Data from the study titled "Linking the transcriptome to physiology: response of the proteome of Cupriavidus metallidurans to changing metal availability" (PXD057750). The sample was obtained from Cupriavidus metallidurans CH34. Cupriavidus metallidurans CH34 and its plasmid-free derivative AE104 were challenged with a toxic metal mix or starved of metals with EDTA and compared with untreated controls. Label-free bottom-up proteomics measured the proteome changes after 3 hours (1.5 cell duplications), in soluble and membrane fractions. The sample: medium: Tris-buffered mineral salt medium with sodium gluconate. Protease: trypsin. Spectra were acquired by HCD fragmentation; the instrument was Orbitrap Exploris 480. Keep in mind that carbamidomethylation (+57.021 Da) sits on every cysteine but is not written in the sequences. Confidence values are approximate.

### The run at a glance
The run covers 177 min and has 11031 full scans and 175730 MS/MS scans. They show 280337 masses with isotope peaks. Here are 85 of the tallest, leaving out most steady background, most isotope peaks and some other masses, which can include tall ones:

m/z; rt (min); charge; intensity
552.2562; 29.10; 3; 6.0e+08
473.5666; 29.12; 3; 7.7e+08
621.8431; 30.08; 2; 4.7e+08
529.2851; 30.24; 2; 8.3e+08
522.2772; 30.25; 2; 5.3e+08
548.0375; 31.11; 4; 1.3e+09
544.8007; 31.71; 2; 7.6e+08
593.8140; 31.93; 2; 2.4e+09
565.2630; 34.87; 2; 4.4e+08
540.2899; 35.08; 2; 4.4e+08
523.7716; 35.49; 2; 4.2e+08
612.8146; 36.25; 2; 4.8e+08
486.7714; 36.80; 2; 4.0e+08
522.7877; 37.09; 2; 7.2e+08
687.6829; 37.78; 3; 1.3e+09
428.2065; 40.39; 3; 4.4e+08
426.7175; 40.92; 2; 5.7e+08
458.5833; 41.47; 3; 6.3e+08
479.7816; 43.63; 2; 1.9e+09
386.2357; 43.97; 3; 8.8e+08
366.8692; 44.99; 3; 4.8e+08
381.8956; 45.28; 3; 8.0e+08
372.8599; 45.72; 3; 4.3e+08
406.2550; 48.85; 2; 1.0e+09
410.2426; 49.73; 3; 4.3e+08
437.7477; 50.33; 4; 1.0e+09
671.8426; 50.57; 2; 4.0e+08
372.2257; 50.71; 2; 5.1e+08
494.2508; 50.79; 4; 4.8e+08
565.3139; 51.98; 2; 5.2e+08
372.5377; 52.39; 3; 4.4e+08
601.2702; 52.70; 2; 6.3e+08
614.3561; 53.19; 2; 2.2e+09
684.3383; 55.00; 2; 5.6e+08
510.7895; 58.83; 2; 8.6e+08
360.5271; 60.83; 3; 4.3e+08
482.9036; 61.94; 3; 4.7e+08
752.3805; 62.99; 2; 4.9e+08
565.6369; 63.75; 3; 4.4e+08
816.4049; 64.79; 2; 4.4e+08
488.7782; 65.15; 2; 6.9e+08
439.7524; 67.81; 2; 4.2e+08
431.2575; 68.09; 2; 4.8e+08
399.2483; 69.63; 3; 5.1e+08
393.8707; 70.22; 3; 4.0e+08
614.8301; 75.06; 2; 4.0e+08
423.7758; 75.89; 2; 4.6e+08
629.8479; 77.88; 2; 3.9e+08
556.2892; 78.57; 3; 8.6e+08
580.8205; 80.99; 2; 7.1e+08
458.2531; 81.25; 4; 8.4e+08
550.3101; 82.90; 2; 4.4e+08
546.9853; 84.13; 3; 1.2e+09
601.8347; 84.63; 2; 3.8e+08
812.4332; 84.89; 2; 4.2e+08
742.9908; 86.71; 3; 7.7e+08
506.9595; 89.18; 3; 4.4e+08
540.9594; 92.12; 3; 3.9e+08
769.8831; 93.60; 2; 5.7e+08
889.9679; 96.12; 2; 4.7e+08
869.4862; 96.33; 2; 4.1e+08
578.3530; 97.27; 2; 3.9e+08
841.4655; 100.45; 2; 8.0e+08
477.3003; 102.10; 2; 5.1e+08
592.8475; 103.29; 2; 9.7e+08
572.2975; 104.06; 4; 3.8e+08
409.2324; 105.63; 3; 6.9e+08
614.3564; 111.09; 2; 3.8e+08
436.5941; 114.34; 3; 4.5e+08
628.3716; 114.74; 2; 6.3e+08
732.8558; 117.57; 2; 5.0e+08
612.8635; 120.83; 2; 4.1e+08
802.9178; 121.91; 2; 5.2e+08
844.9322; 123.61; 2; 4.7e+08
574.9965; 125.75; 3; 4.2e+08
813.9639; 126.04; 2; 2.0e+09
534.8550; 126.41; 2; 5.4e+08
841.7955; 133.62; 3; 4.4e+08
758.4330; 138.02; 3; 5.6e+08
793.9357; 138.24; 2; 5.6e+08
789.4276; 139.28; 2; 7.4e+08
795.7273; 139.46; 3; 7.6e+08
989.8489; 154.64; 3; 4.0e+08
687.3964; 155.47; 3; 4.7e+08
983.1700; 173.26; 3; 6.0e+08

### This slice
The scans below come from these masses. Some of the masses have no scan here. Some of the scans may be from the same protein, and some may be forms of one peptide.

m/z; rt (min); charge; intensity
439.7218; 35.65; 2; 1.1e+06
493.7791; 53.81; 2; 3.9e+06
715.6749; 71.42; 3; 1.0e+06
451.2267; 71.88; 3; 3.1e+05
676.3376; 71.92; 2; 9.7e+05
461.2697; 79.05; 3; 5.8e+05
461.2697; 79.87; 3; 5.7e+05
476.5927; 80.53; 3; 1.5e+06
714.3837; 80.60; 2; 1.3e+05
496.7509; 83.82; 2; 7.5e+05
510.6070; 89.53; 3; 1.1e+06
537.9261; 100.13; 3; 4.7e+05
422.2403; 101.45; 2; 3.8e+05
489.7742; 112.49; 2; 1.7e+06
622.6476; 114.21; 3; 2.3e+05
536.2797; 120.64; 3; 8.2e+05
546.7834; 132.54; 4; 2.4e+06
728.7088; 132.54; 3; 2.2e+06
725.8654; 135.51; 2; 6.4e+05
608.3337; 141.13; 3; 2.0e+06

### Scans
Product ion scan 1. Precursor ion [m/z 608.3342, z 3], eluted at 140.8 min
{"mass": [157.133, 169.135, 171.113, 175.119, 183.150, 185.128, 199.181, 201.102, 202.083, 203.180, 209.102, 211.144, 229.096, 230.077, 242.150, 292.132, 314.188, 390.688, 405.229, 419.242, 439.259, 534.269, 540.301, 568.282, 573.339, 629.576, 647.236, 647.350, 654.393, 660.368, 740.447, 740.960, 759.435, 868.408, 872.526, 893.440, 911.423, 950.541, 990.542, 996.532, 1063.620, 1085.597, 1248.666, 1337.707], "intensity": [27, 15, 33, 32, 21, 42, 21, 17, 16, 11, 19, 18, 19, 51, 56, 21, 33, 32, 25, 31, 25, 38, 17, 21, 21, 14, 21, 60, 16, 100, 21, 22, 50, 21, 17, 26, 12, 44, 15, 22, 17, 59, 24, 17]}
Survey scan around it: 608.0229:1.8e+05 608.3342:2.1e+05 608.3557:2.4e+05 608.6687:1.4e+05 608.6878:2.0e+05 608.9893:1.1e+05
Peak annotations:
y1+: 175.12
y3+: 419.24
y4+: 534.27
y5+: 647.35
y9+: 1085.60
y10+: 1248.67
b2+: 171.11
int(PVAHY): 568.28
What it could be:
1. VAPVAHYPDLLLDMLR - 0.90
From: Circularly permuted ATP-grasp type 2 domain-containing protein (Rmet_1047, Q1LPJ3)

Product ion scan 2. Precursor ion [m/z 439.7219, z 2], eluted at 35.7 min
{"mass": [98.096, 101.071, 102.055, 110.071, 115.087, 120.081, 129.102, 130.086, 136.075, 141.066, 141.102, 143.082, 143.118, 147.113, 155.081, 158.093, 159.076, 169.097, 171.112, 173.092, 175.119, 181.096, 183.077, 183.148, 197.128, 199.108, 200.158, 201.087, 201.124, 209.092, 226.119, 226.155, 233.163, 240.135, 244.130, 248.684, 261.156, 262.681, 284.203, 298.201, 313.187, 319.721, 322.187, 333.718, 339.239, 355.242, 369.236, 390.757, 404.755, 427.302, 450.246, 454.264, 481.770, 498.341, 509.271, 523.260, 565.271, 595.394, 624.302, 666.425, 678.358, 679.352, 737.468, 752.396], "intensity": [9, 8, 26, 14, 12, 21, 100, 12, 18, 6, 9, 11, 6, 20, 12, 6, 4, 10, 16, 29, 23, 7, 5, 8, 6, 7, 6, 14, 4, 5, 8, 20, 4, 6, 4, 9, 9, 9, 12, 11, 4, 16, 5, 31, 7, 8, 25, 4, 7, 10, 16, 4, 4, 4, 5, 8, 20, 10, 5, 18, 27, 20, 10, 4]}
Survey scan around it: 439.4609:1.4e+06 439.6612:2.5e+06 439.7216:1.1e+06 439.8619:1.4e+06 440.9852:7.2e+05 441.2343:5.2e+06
Peak annotations:
y1+: 175.12
y2+: 322.19
y3+: 450.25
y4+: 565.27
y5+: 678.36
b2+: 201.09
y1-NH3+: 158.09
b2-H2O+: 183.08
a2+: 173.09
immonium Q: 101.07
immonium E: 102.06
immonium F: 120.08
What it could be:
1. AEIDQFR - 0.98
From: Circularly permuted ATP-grasp type 2 domain-containing protein (Rmet_1047, Q1LPJ3)

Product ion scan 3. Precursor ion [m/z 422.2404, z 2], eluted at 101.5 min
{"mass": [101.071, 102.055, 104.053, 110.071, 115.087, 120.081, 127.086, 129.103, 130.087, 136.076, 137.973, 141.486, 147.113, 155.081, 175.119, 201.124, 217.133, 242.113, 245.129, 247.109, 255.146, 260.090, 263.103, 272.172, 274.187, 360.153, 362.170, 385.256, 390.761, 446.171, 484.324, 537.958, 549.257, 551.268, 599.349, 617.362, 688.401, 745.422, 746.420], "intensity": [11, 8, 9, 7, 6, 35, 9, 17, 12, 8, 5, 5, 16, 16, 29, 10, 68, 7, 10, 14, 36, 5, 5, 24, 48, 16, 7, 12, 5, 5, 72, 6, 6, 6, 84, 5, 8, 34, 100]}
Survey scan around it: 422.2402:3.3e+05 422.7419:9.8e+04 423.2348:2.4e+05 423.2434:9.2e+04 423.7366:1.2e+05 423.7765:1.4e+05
Peak annotations:
y1+: 175.12
y2+: 272.17
y3+: 385.26
y4+: 484.32
y5+: 599.35
y6+: 746.42
b2+: 245.13
b3+: 360.15
y2-NH3+: 255.15
a2+: 217.13
int(FD): 263.10
int(FDV): 362.17
immonium F: 120.08
What it could be:
1. PFDVIPR - 0.99
From: Circularly permuted ATP-grasp type 2 domain-containing protein (Rmet_1047, Q1LPJ3)

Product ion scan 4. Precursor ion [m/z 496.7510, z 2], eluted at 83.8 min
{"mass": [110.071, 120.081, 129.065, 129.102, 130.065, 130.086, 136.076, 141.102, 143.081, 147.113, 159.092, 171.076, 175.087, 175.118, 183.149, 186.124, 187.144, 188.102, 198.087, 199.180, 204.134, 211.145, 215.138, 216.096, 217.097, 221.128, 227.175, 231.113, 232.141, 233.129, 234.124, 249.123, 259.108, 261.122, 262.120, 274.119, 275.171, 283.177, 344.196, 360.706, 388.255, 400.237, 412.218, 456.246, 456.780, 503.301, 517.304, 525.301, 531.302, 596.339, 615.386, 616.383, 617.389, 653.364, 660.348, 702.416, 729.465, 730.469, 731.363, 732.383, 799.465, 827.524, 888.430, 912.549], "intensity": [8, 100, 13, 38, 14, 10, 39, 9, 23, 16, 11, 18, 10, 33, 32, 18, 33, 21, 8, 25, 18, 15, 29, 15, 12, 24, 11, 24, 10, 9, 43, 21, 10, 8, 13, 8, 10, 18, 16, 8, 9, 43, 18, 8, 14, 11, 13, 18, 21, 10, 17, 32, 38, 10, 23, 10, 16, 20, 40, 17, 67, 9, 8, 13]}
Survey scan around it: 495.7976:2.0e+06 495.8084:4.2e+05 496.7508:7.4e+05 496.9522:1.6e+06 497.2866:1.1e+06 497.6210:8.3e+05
Peak annotations:
y1+: 175.12
y2+: 232.14
y4+: 531.30
y5+: 660.35
b2+: 262.12
a2+: 234.12
immonium F: 120.08
immonium W: 159.09
What it could be:
1. NFAEWLGR - 0.99
From: Circularly permuted ATP-grasp type 2 domain-containing protein (Rmet_1047, Q1LPJ3)

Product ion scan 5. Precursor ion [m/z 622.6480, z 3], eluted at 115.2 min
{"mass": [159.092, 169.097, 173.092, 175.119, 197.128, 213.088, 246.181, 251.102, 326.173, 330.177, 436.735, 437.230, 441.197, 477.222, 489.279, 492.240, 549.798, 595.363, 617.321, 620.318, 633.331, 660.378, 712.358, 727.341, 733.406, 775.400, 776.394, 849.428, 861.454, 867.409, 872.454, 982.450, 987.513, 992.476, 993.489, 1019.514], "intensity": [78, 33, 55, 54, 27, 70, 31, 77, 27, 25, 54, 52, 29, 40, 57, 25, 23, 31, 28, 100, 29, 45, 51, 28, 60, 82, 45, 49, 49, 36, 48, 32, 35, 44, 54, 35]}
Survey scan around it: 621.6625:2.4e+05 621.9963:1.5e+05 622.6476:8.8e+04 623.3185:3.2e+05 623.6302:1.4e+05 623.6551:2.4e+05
Peak annotations: none
What it could be: no reliable match

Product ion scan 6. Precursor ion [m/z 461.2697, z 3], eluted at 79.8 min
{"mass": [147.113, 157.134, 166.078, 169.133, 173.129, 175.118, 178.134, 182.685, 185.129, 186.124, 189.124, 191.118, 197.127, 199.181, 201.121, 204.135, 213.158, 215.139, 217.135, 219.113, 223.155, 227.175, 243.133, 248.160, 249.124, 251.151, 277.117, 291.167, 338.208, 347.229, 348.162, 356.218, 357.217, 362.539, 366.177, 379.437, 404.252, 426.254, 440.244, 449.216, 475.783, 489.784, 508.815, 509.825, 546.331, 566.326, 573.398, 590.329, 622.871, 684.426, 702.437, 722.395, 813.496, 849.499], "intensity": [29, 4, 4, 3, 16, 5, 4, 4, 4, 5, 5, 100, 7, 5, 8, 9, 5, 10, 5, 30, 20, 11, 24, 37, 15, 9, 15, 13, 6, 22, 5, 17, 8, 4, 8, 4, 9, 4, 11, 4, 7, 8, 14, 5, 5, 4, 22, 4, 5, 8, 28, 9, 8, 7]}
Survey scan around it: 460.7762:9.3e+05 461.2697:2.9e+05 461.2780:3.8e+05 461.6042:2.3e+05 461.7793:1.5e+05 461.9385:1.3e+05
Peak annotations:
y1+: 147.11
y2+: 204.14
y3+: 291.17
y4+: 404.25
y9++: 508.82
y10++: 566.33
y11++: 622.87
b2+: 251.15
b3+: 366.18
b7++: 440.24
b8++: 489.78
b9++: 546.33
y2-H2O+: 186.12
b3-H2O+: 348.16
a2+: 223.16
What it could be:
1. HIDLRPFVLSGK - 0.99
From: Circularly permuted ATP-grasp type 2 domain-containing protein (Rmet_1047, Q1LPJ3)

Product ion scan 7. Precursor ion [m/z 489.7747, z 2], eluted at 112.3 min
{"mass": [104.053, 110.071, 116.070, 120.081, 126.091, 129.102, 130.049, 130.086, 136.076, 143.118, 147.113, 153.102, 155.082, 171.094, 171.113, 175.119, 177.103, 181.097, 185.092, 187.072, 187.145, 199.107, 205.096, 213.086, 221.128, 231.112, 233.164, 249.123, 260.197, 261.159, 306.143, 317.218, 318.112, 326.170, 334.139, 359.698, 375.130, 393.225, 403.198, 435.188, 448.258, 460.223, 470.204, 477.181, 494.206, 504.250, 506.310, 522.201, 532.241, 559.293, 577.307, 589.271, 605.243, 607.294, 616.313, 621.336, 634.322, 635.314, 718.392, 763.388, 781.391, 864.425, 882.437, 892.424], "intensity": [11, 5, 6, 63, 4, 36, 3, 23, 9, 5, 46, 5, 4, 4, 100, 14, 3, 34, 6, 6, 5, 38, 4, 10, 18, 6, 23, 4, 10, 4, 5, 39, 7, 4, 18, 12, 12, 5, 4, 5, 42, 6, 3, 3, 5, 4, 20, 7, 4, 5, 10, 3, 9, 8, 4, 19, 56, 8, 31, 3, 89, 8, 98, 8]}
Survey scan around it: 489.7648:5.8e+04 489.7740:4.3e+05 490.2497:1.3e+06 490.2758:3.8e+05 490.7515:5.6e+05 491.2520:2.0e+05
Peak annotations:
y1+: 175.12
y3+: 393.23
y4+: 506.31
y5+: 621.34
y6+: 718.39
y6++: 359.70
b2+: 261.16
a2+: 233.16
immonium F: 120.08
What it could be:
1. LFPDLFAR - 0.85
2. anything else - 0.15
From: Circularly permuted ATP-grasp type 2 domain-containing protein (Rmet_1047, Q1LPJ3)

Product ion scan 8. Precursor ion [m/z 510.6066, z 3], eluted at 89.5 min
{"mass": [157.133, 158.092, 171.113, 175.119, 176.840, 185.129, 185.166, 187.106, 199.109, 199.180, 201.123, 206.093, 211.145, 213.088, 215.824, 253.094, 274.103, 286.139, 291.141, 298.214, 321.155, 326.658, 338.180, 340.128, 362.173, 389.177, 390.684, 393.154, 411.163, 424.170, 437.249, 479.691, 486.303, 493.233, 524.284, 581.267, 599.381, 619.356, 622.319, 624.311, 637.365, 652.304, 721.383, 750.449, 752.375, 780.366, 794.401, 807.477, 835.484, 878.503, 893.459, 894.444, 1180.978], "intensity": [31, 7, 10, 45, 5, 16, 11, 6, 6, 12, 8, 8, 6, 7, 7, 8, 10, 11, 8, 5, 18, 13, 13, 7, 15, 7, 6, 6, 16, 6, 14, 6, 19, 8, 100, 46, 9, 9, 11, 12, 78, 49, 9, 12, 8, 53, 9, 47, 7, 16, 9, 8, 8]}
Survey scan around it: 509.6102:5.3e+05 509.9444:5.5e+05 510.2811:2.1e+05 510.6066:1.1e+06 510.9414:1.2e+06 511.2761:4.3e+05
Peak annotations:
y1+: 175.12
y2+: 338.18
y3+: 437.25
y4+: 524.28
y5+: 637.37
y6+: 750.45
y7+: 807.48
y8+: 878.50
b2+: 253.09
b3+: 340.13
b4+: 411.16
b6+: 581.27
b6++: 291.14
b7+: 652.30
b7++: 326.66
b8++: 362.17
b9+: 780.37
b9++: 390.68
b10+: 893.46
y1-NH3+: 158.09
y2-NH3+: 321.16
y5-H2O+: 619.36
b4-H2O+: 393.15
a7+: 624.31
int(AL-CO): 157.13
int(LG): 171.11
int(AL): 185.13
int(SV): 187.11
int(LS): 201.12
int(DSA): 274.10
What it could be:
1. HDSALGAAGLLSVYR - 0.99
From: Circularly permuted ATP-grasp type 2 domain-containing protein (Rmet_1047, Q1LPJ3)

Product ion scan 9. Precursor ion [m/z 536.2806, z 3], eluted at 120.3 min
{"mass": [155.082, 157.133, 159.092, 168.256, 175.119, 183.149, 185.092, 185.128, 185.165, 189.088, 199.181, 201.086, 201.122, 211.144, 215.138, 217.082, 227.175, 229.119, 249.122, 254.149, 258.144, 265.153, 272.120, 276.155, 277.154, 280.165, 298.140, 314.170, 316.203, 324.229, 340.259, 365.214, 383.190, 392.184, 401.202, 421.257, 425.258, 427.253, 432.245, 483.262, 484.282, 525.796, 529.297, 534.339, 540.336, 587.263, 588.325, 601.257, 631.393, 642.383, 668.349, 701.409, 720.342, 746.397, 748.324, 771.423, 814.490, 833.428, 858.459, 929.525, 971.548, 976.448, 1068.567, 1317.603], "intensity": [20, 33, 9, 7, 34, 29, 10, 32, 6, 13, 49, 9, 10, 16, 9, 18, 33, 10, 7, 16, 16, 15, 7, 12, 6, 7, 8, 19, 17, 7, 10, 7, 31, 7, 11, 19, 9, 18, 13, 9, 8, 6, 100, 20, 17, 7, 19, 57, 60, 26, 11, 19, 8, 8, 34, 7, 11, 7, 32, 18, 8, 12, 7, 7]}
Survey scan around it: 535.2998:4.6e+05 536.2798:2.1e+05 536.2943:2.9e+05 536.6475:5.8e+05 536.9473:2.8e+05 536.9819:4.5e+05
Peak annotations:
y1+: 175.12
y3+: 421.26
y4+: 534.34
y5+: 631.39
y5++: 316.20
b5+: 601.26
b6+: 748.32
b8+: 976.45
What it could be:
1. RVDDDFLDPLVFR - 0.85
2. anything else - 0.15
From: Circularly permuted ATP-grasp type 2 domain-containing protein (Rmet_1047, Q1LPJ3)

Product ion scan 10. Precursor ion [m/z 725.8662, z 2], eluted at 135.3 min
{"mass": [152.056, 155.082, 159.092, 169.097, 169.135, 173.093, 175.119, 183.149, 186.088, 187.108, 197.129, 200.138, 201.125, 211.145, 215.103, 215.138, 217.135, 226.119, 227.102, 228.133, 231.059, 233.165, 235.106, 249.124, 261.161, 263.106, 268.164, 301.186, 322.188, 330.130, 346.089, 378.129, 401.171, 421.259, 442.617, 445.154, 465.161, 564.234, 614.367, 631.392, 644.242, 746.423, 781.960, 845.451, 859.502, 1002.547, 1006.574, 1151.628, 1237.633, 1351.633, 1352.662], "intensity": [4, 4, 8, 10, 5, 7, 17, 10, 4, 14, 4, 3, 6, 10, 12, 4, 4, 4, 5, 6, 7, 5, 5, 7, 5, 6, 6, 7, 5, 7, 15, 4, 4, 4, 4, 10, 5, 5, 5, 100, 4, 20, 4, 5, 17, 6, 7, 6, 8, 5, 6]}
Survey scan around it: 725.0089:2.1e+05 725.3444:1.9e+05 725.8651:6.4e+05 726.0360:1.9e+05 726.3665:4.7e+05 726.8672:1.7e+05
Relative to scan 9, this peptide measures about 156.10 Da lighter. The peaks in common include that scan's y1+, y3+ and y5+. Moved by the same mass: scan 9's b5+ to 445.15 (b4+ here).
Peak annotations:
y1+: 175.12
y2+: 322.19
y3+: 421.26
y5+: 631.39
y6+: 746.42
y7+: 859.50
y8+: 1006.57
b2+: 215.10
b3+: 330.13
b4+: 445.15
y5-NH3+: 614.37
a2+: 187.11
int(PL-CO): 183.15
int(PL): 211.15
int(DD): 231.06
int(FL-CO): 233.17
int(FL): 261.16
int(DDD): 346.09
int(DDF): 378.13
What it could be:
1. VDDDFLDPLVFR - 0.99
From: Circularly permuted ATP-grasp type 2 domain-containing protein (Rmet_1047, Q1LPJ3)

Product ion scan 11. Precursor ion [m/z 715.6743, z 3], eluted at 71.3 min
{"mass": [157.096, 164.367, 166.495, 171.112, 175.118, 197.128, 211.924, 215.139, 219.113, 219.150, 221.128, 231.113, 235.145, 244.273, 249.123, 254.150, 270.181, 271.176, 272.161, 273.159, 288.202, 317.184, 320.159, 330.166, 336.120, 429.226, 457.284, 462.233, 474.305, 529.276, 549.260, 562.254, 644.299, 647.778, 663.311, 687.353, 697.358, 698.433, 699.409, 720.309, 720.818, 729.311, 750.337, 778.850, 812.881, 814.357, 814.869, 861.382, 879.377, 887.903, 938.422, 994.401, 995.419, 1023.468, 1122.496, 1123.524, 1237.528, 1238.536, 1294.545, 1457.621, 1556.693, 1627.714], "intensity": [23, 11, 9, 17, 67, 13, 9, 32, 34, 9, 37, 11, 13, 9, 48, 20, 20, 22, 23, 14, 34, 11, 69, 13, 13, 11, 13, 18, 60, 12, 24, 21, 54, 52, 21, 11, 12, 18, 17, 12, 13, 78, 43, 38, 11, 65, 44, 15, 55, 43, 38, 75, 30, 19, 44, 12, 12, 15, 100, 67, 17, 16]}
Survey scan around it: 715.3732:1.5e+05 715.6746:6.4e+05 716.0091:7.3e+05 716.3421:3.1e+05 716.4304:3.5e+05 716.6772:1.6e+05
Peak annotations:
y1+: 175.12
y4+: 462.23
y5+: 549.26
y6+: 663.31
y7+: 750.34
y8+: 879.38
y9+: 994.40
y10+: 1122.50
y11+: 1237.53
y12+: 1294.55
y12++: 647.78
y13+: 1457.62
y13++: 729.31
y14+: 1556.69
y14++: 778.85
y15+: 1627.71
y15++: 814.36
y16++: 887.90
y17++: 938.42
y19++: 1023.47
b2+: 157.10
b3+: 270.18
y8-H2O+: 861.38
y13-H2O++: 720.31
int(GI): 171.11
int(IT-H2O): 197.13
int(IT): 215.14
int(FA): 219.11
int(TF-CO): 221.13
int(TF-H2O): 231.11
int(TF): 249.12
int(GIT-H2O): 254.15
int(GIT): 272.16
int(TFA): 320.16
int(YGD): 336.12
y11+ isotope: 1238.54
What it could be:
1. VGITFAVYGDKDESNSGTER - 0.99
From: Circularly permuted ATP-grasp type 2 domain-containing protein (Rmet_1047, Q1LPJ3)

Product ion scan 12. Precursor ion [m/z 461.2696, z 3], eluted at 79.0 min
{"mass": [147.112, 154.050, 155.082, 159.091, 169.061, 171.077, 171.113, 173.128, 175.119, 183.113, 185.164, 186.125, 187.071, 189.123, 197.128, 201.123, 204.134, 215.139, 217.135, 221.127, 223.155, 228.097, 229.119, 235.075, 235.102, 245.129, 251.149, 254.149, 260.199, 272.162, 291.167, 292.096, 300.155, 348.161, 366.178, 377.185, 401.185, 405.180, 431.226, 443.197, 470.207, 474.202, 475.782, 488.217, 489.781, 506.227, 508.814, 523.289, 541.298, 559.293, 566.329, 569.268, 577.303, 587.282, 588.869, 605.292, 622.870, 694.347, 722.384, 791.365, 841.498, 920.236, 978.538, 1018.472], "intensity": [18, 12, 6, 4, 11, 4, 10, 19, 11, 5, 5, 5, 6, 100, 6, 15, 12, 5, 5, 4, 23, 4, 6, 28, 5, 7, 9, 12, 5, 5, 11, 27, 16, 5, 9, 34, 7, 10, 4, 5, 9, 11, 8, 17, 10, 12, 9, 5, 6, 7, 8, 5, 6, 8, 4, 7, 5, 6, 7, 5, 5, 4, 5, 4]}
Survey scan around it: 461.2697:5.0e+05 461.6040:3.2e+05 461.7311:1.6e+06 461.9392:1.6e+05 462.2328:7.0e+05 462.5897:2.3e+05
The same precursor as scan 6. Recurring here: that scan's b3+, b8++, y1+, y2+, y3+, y9++, y10++ and y11++.
Peak annotations:
y1+: 147.11
y2+: 204.13
y3+: 291.17
y9++: 508.81
y10++: 566.33
y11++: 622.87
b2+: 251.15
b3+: 366.18
b8+: 978.54
b8++: 489.78
y2-H2O+: 186.13
b3-H2O+: 348.16
a2+: 223.16
What it could be:
1. HIDLRPFVLSGK - 0.99
From: Circularly permuted ATP-grasp type 2 domain-containing protein (Rmet_1047, Q1LPJ3)
Looks chimeric with: SM[+15.9949]GITVEGL (2+), giving y2+ 189.12, b2+ 235.08, b3+ 292.10, b4+ 405.18, b5+ 506.23, b6+ 605.29

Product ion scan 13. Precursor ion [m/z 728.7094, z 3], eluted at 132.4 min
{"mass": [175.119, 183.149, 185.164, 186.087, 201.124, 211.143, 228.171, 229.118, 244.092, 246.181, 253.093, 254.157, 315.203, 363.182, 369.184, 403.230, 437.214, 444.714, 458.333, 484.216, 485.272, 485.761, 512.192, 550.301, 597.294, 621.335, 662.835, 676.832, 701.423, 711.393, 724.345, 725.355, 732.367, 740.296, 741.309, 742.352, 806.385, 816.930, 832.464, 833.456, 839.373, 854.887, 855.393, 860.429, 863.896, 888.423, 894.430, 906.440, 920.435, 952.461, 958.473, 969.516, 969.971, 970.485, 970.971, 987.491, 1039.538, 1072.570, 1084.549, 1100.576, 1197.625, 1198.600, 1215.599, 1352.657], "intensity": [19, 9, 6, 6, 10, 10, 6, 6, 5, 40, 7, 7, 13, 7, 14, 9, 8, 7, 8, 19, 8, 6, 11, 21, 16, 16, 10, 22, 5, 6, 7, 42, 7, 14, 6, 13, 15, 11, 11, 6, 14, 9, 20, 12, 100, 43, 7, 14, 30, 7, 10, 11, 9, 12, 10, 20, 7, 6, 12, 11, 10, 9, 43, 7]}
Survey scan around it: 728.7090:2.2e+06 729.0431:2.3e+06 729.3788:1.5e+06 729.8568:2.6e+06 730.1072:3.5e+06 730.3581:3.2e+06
Peak annotations:
y2+: 246.18
y4+: 458.33
y6+: 701.42
y7+: 832.46
y8+: 969.52
y9+: 1084.55
y10+: 1197.63
b2+: 254.16
b3+: 369.18
b4+: 484.22
b5+: 597.29
b6+: 725.36
b6++: 363.18
b7+: 888.42
b7++: 444.71
b8+: 987.49
b9+: 1100.58
b10+: 1215.60
b11+: 1352.66
b11++: 676.83
b12++: 742.35
b13++: 806.39
b14++: 863.90
b15++: 920.44
b16++: 969.97
y2-H2O+: 228.17
b14-H2O++: 854.89
b14-NH3++: 855.39
a7+: 860.43
int(DL-CO): 201.12
int(DL): 229.12
int(QD): 244.09
int(DH): 253.09
int(DHMQ): 512.19
What it could be:
1. RPDDLQYVLDHMQDLVVK - 0.99
From: Circularly permuted ATP-grasp type 2 domain-containing protein (Rmet_1047, Q1LPJ3)

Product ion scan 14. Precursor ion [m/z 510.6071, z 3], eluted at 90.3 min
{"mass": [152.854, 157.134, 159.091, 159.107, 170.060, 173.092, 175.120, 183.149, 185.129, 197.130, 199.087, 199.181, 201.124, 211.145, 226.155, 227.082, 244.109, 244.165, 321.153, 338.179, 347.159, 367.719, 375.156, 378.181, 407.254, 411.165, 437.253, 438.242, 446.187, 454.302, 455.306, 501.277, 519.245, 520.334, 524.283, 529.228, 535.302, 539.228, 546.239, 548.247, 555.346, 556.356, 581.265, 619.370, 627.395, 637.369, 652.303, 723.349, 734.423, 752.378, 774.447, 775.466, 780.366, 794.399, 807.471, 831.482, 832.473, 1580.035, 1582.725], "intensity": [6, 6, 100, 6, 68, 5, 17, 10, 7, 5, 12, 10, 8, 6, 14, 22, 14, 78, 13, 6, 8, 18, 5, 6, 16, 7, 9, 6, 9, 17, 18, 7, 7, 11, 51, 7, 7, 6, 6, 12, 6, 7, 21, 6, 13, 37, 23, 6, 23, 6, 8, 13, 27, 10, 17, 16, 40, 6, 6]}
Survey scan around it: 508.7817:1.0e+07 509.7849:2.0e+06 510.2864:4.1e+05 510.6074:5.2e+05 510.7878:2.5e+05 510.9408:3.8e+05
The same precursor as scan 8. Shared peaks include that scan's b7+, b9+, y1+, y2+, y3+, y4+, y5+ and y7+.
Peak annotations:
y1+: 175.12
y2+: 338.18
y3+: 437.25
y4+: 524.28
y5+: 637.37
y7+: 807.47
b4+: 411.17
b6+: 581.27
b7+: 652.30
b8+: 723.35
b9+: 780.37
y2-NH3+: 321.15
What it could be:
1. HDSALGAAGLLSVYR - 0.99
From: Circularly permuted ATP-grasp type 2 domain-containing protein (Rmet_1047, Q1LPJ3)

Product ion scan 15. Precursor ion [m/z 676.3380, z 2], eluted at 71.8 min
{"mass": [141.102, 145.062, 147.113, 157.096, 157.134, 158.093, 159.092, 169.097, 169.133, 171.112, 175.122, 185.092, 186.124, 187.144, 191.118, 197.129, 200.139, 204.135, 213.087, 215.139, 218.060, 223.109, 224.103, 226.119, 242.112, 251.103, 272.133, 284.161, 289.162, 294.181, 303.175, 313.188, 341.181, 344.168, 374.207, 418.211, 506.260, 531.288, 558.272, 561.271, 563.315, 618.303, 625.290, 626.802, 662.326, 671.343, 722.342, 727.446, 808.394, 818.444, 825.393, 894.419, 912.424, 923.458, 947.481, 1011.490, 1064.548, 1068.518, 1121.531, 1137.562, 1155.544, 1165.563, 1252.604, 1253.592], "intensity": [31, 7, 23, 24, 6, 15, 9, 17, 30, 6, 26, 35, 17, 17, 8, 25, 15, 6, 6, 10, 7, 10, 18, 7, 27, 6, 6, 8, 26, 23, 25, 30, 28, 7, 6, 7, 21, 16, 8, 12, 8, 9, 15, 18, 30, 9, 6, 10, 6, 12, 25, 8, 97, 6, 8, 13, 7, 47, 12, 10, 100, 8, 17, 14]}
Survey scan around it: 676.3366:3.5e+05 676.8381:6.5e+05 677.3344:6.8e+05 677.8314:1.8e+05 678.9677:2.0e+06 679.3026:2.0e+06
Peak annotations:
y1+: 175.12
y2+: 289.16
y3+: 418.21
y4+: 531.29
y5+: 662.33
y6+: 825.39
y7+: 912.42
y8+: 1011.49
y9+: 1068.52
y10+: 1155.54
y11+: 1252.60
y11++: 626.80
b2+: 197.13
b3+: 284.16
b4+: 341.18
y1-NH3+: 158.09
y2-NH3+: 272.13
y7-H2O+: 894.42
a2+: 169.13
a4+: 313.19
int(SG): 145.06
int(GV): 157.10
int(PS): 185.09
int(SY-CO): 223.11
int(PSG-H2O): 224.10
int(PSG): 242.11
int(SY): 251.10
What it could be:
1. VPSGVSYMLENR - 0.99
From: Circularly permuted ATP-grasp type 2 domain-containing protein (Rmet_1047, Q1LPJ3)

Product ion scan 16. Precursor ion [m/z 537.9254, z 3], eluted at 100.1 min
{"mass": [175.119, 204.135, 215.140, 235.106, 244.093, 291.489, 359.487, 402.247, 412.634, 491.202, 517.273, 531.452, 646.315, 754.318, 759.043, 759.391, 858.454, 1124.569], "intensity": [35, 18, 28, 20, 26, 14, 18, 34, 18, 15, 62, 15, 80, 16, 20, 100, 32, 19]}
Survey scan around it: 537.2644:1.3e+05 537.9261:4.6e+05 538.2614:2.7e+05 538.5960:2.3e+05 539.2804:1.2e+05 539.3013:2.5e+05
Peak annotations:
y1+: 175.12
y3+: 402.25
y4+: 517.27
y5+: 646.32
y6+: 759.39
int(GEG): 244.09
What it could be:
1. AGEGEFYVLEDNLR - 0.90
From: Circularly permuted ATP-grasp type 2 domain-containing protein (Rmet_1047, Q1LPJ3)

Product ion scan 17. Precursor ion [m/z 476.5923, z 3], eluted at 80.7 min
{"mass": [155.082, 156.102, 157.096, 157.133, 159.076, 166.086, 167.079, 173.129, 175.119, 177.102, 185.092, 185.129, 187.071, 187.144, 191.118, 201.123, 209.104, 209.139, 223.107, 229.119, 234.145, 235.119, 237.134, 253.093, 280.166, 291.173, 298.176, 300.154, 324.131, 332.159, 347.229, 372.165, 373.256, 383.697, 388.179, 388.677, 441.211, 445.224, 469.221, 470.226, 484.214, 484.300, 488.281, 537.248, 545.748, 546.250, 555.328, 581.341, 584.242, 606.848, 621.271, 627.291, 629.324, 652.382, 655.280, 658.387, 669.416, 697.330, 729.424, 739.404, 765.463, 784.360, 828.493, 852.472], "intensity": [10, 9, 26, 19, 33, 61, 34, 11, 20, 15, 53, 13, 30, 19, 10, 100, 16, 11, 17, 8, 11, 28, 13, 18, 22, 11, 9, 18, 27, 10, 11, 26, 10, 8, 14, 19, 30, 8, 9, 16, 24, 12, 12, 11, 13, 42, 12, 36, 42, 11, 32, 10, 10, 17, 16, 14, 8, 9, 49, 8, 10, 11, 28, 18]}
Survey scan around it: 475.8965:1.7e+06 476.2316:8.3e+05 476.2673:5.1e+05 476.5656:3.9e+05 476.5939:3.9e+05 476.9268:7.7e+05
Peak annotations:
y1+: 175.12
y3+: 373.26
y4+: 488.28
y6+: 658.39
y7+: 729.42
y8+: 828.49
b2+: 229.12
a2+: 201.12
What it could be:
1. DIYAHVAGIDVVR - 0.99
From: Circularly permuted ATP-grasp type 2 domain-containing protein (Rmet_1047, Q1LPJ3)

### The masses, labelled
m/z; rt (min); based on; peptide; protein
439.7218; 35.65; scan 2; AEIDQFR; Circularly permuted ATP-grasp type 2 domain-containing protein (Q1LPJ3)
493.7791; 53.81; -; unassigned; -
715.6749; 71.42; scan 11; VGITFAVYGDKDESNSGTER; Circularly permuted ATP-grasp type 2 domain-containing protein (Q1LPJ3)
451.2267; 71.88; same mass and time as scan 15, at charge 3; VPSGVSYMLENR; Circularly permuted ATP-grasp type 2 domain-containing protein (Q1LPJ3)
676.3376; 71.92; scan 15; VPSGVSYMLENR; Circularly permuted ATP-grasp type 2 domain-containing protein (Q1LPJ3)
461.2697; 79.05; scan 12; HIDLRPFVLSGK; Circularly permuted ATP-grasp type 2 domain-containing protein (Q1LPJ3)
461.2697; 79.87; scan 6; HIDLRPFVLSGK; Circularly permuted ATP-grasp type 2 domain-containing protein (Q1LPJ3)
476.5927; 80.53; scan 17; DIYAHVAGIDVVR; Circularly permuted ATP-grasp type 2 domain-containing protein (Q1LPJ3)
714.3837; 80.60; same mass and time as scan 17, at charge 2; DIYAHVAGIDVVR; Circularly permuted ATP-grasp type 2 domain-containing protein (Q1LPJ3)
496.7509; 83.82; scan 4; NFAEWLGR; Circularly permuted ATP-grasp type 2 domain-containing protein (Q1LPJ3)
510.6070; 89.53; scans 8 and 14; HDSALGAAGLLSVYR; Circularly permuted ATP-grasp type 2 domain-containing protein (Q1LPJ3)
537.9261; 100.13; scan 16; AGEGEFYVLEDNLR; Circularly permuted ATP-grasp type 2 domain-containing protein (Q1LPJ3)
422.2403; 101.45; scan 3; PFDVIPR; Circularly permuted ATP-grasp type 2 domain-containing protein (Q1LPJ3)
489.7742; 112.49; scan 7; LFPDLFAR; Circularly permuted ATP-grasp type 2 domain-containing protein (Q1LPJ3)
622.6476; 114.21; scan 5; unassigned; -
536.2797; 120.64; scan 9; RVDDDFLDPLVFR; Circularly permuted ATP-grasp type 2 domain-containing protein (Q1LPJ3)
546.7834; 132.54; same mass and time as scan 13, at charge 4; RPDDLQYVLDHMQDLVVK; Circularly permuted ATP-grasp type 2 domain-containing protein (Q1LPJ3)
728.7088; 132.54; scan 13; RPDDLQYVLDHMQDLVVK; Circularly permuted ATP-grasp type 2 domain-containing protein (Q1LPJ3)
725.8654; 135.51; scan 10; VDDDFLDPLVFR; Circularly permuted ATP-grasp type 2 domain-containing protein (Q1LPJ3)
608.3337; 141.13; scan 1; VAPVAHYPDLLLDMLR; Circularly permuted ATP-grasp type 2 domain-containing protein (Q1LPJ3)

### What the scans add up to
- Scans 1, 2, 3, 4, 6, 7, 8, 9, 10, 11, 12, 13, 14, 15, 16 and 17: 14 peptides of Circularly permuted ATP-grasp type 2 domain-containing protein (Rmet_1047, Q1LPJ3). These scans cover residues 38-45, 65-84, 87-93, 156-194, 200-207, 210-225, 293-320, 368-385, 404-410 and 443-454 of its 491 residues.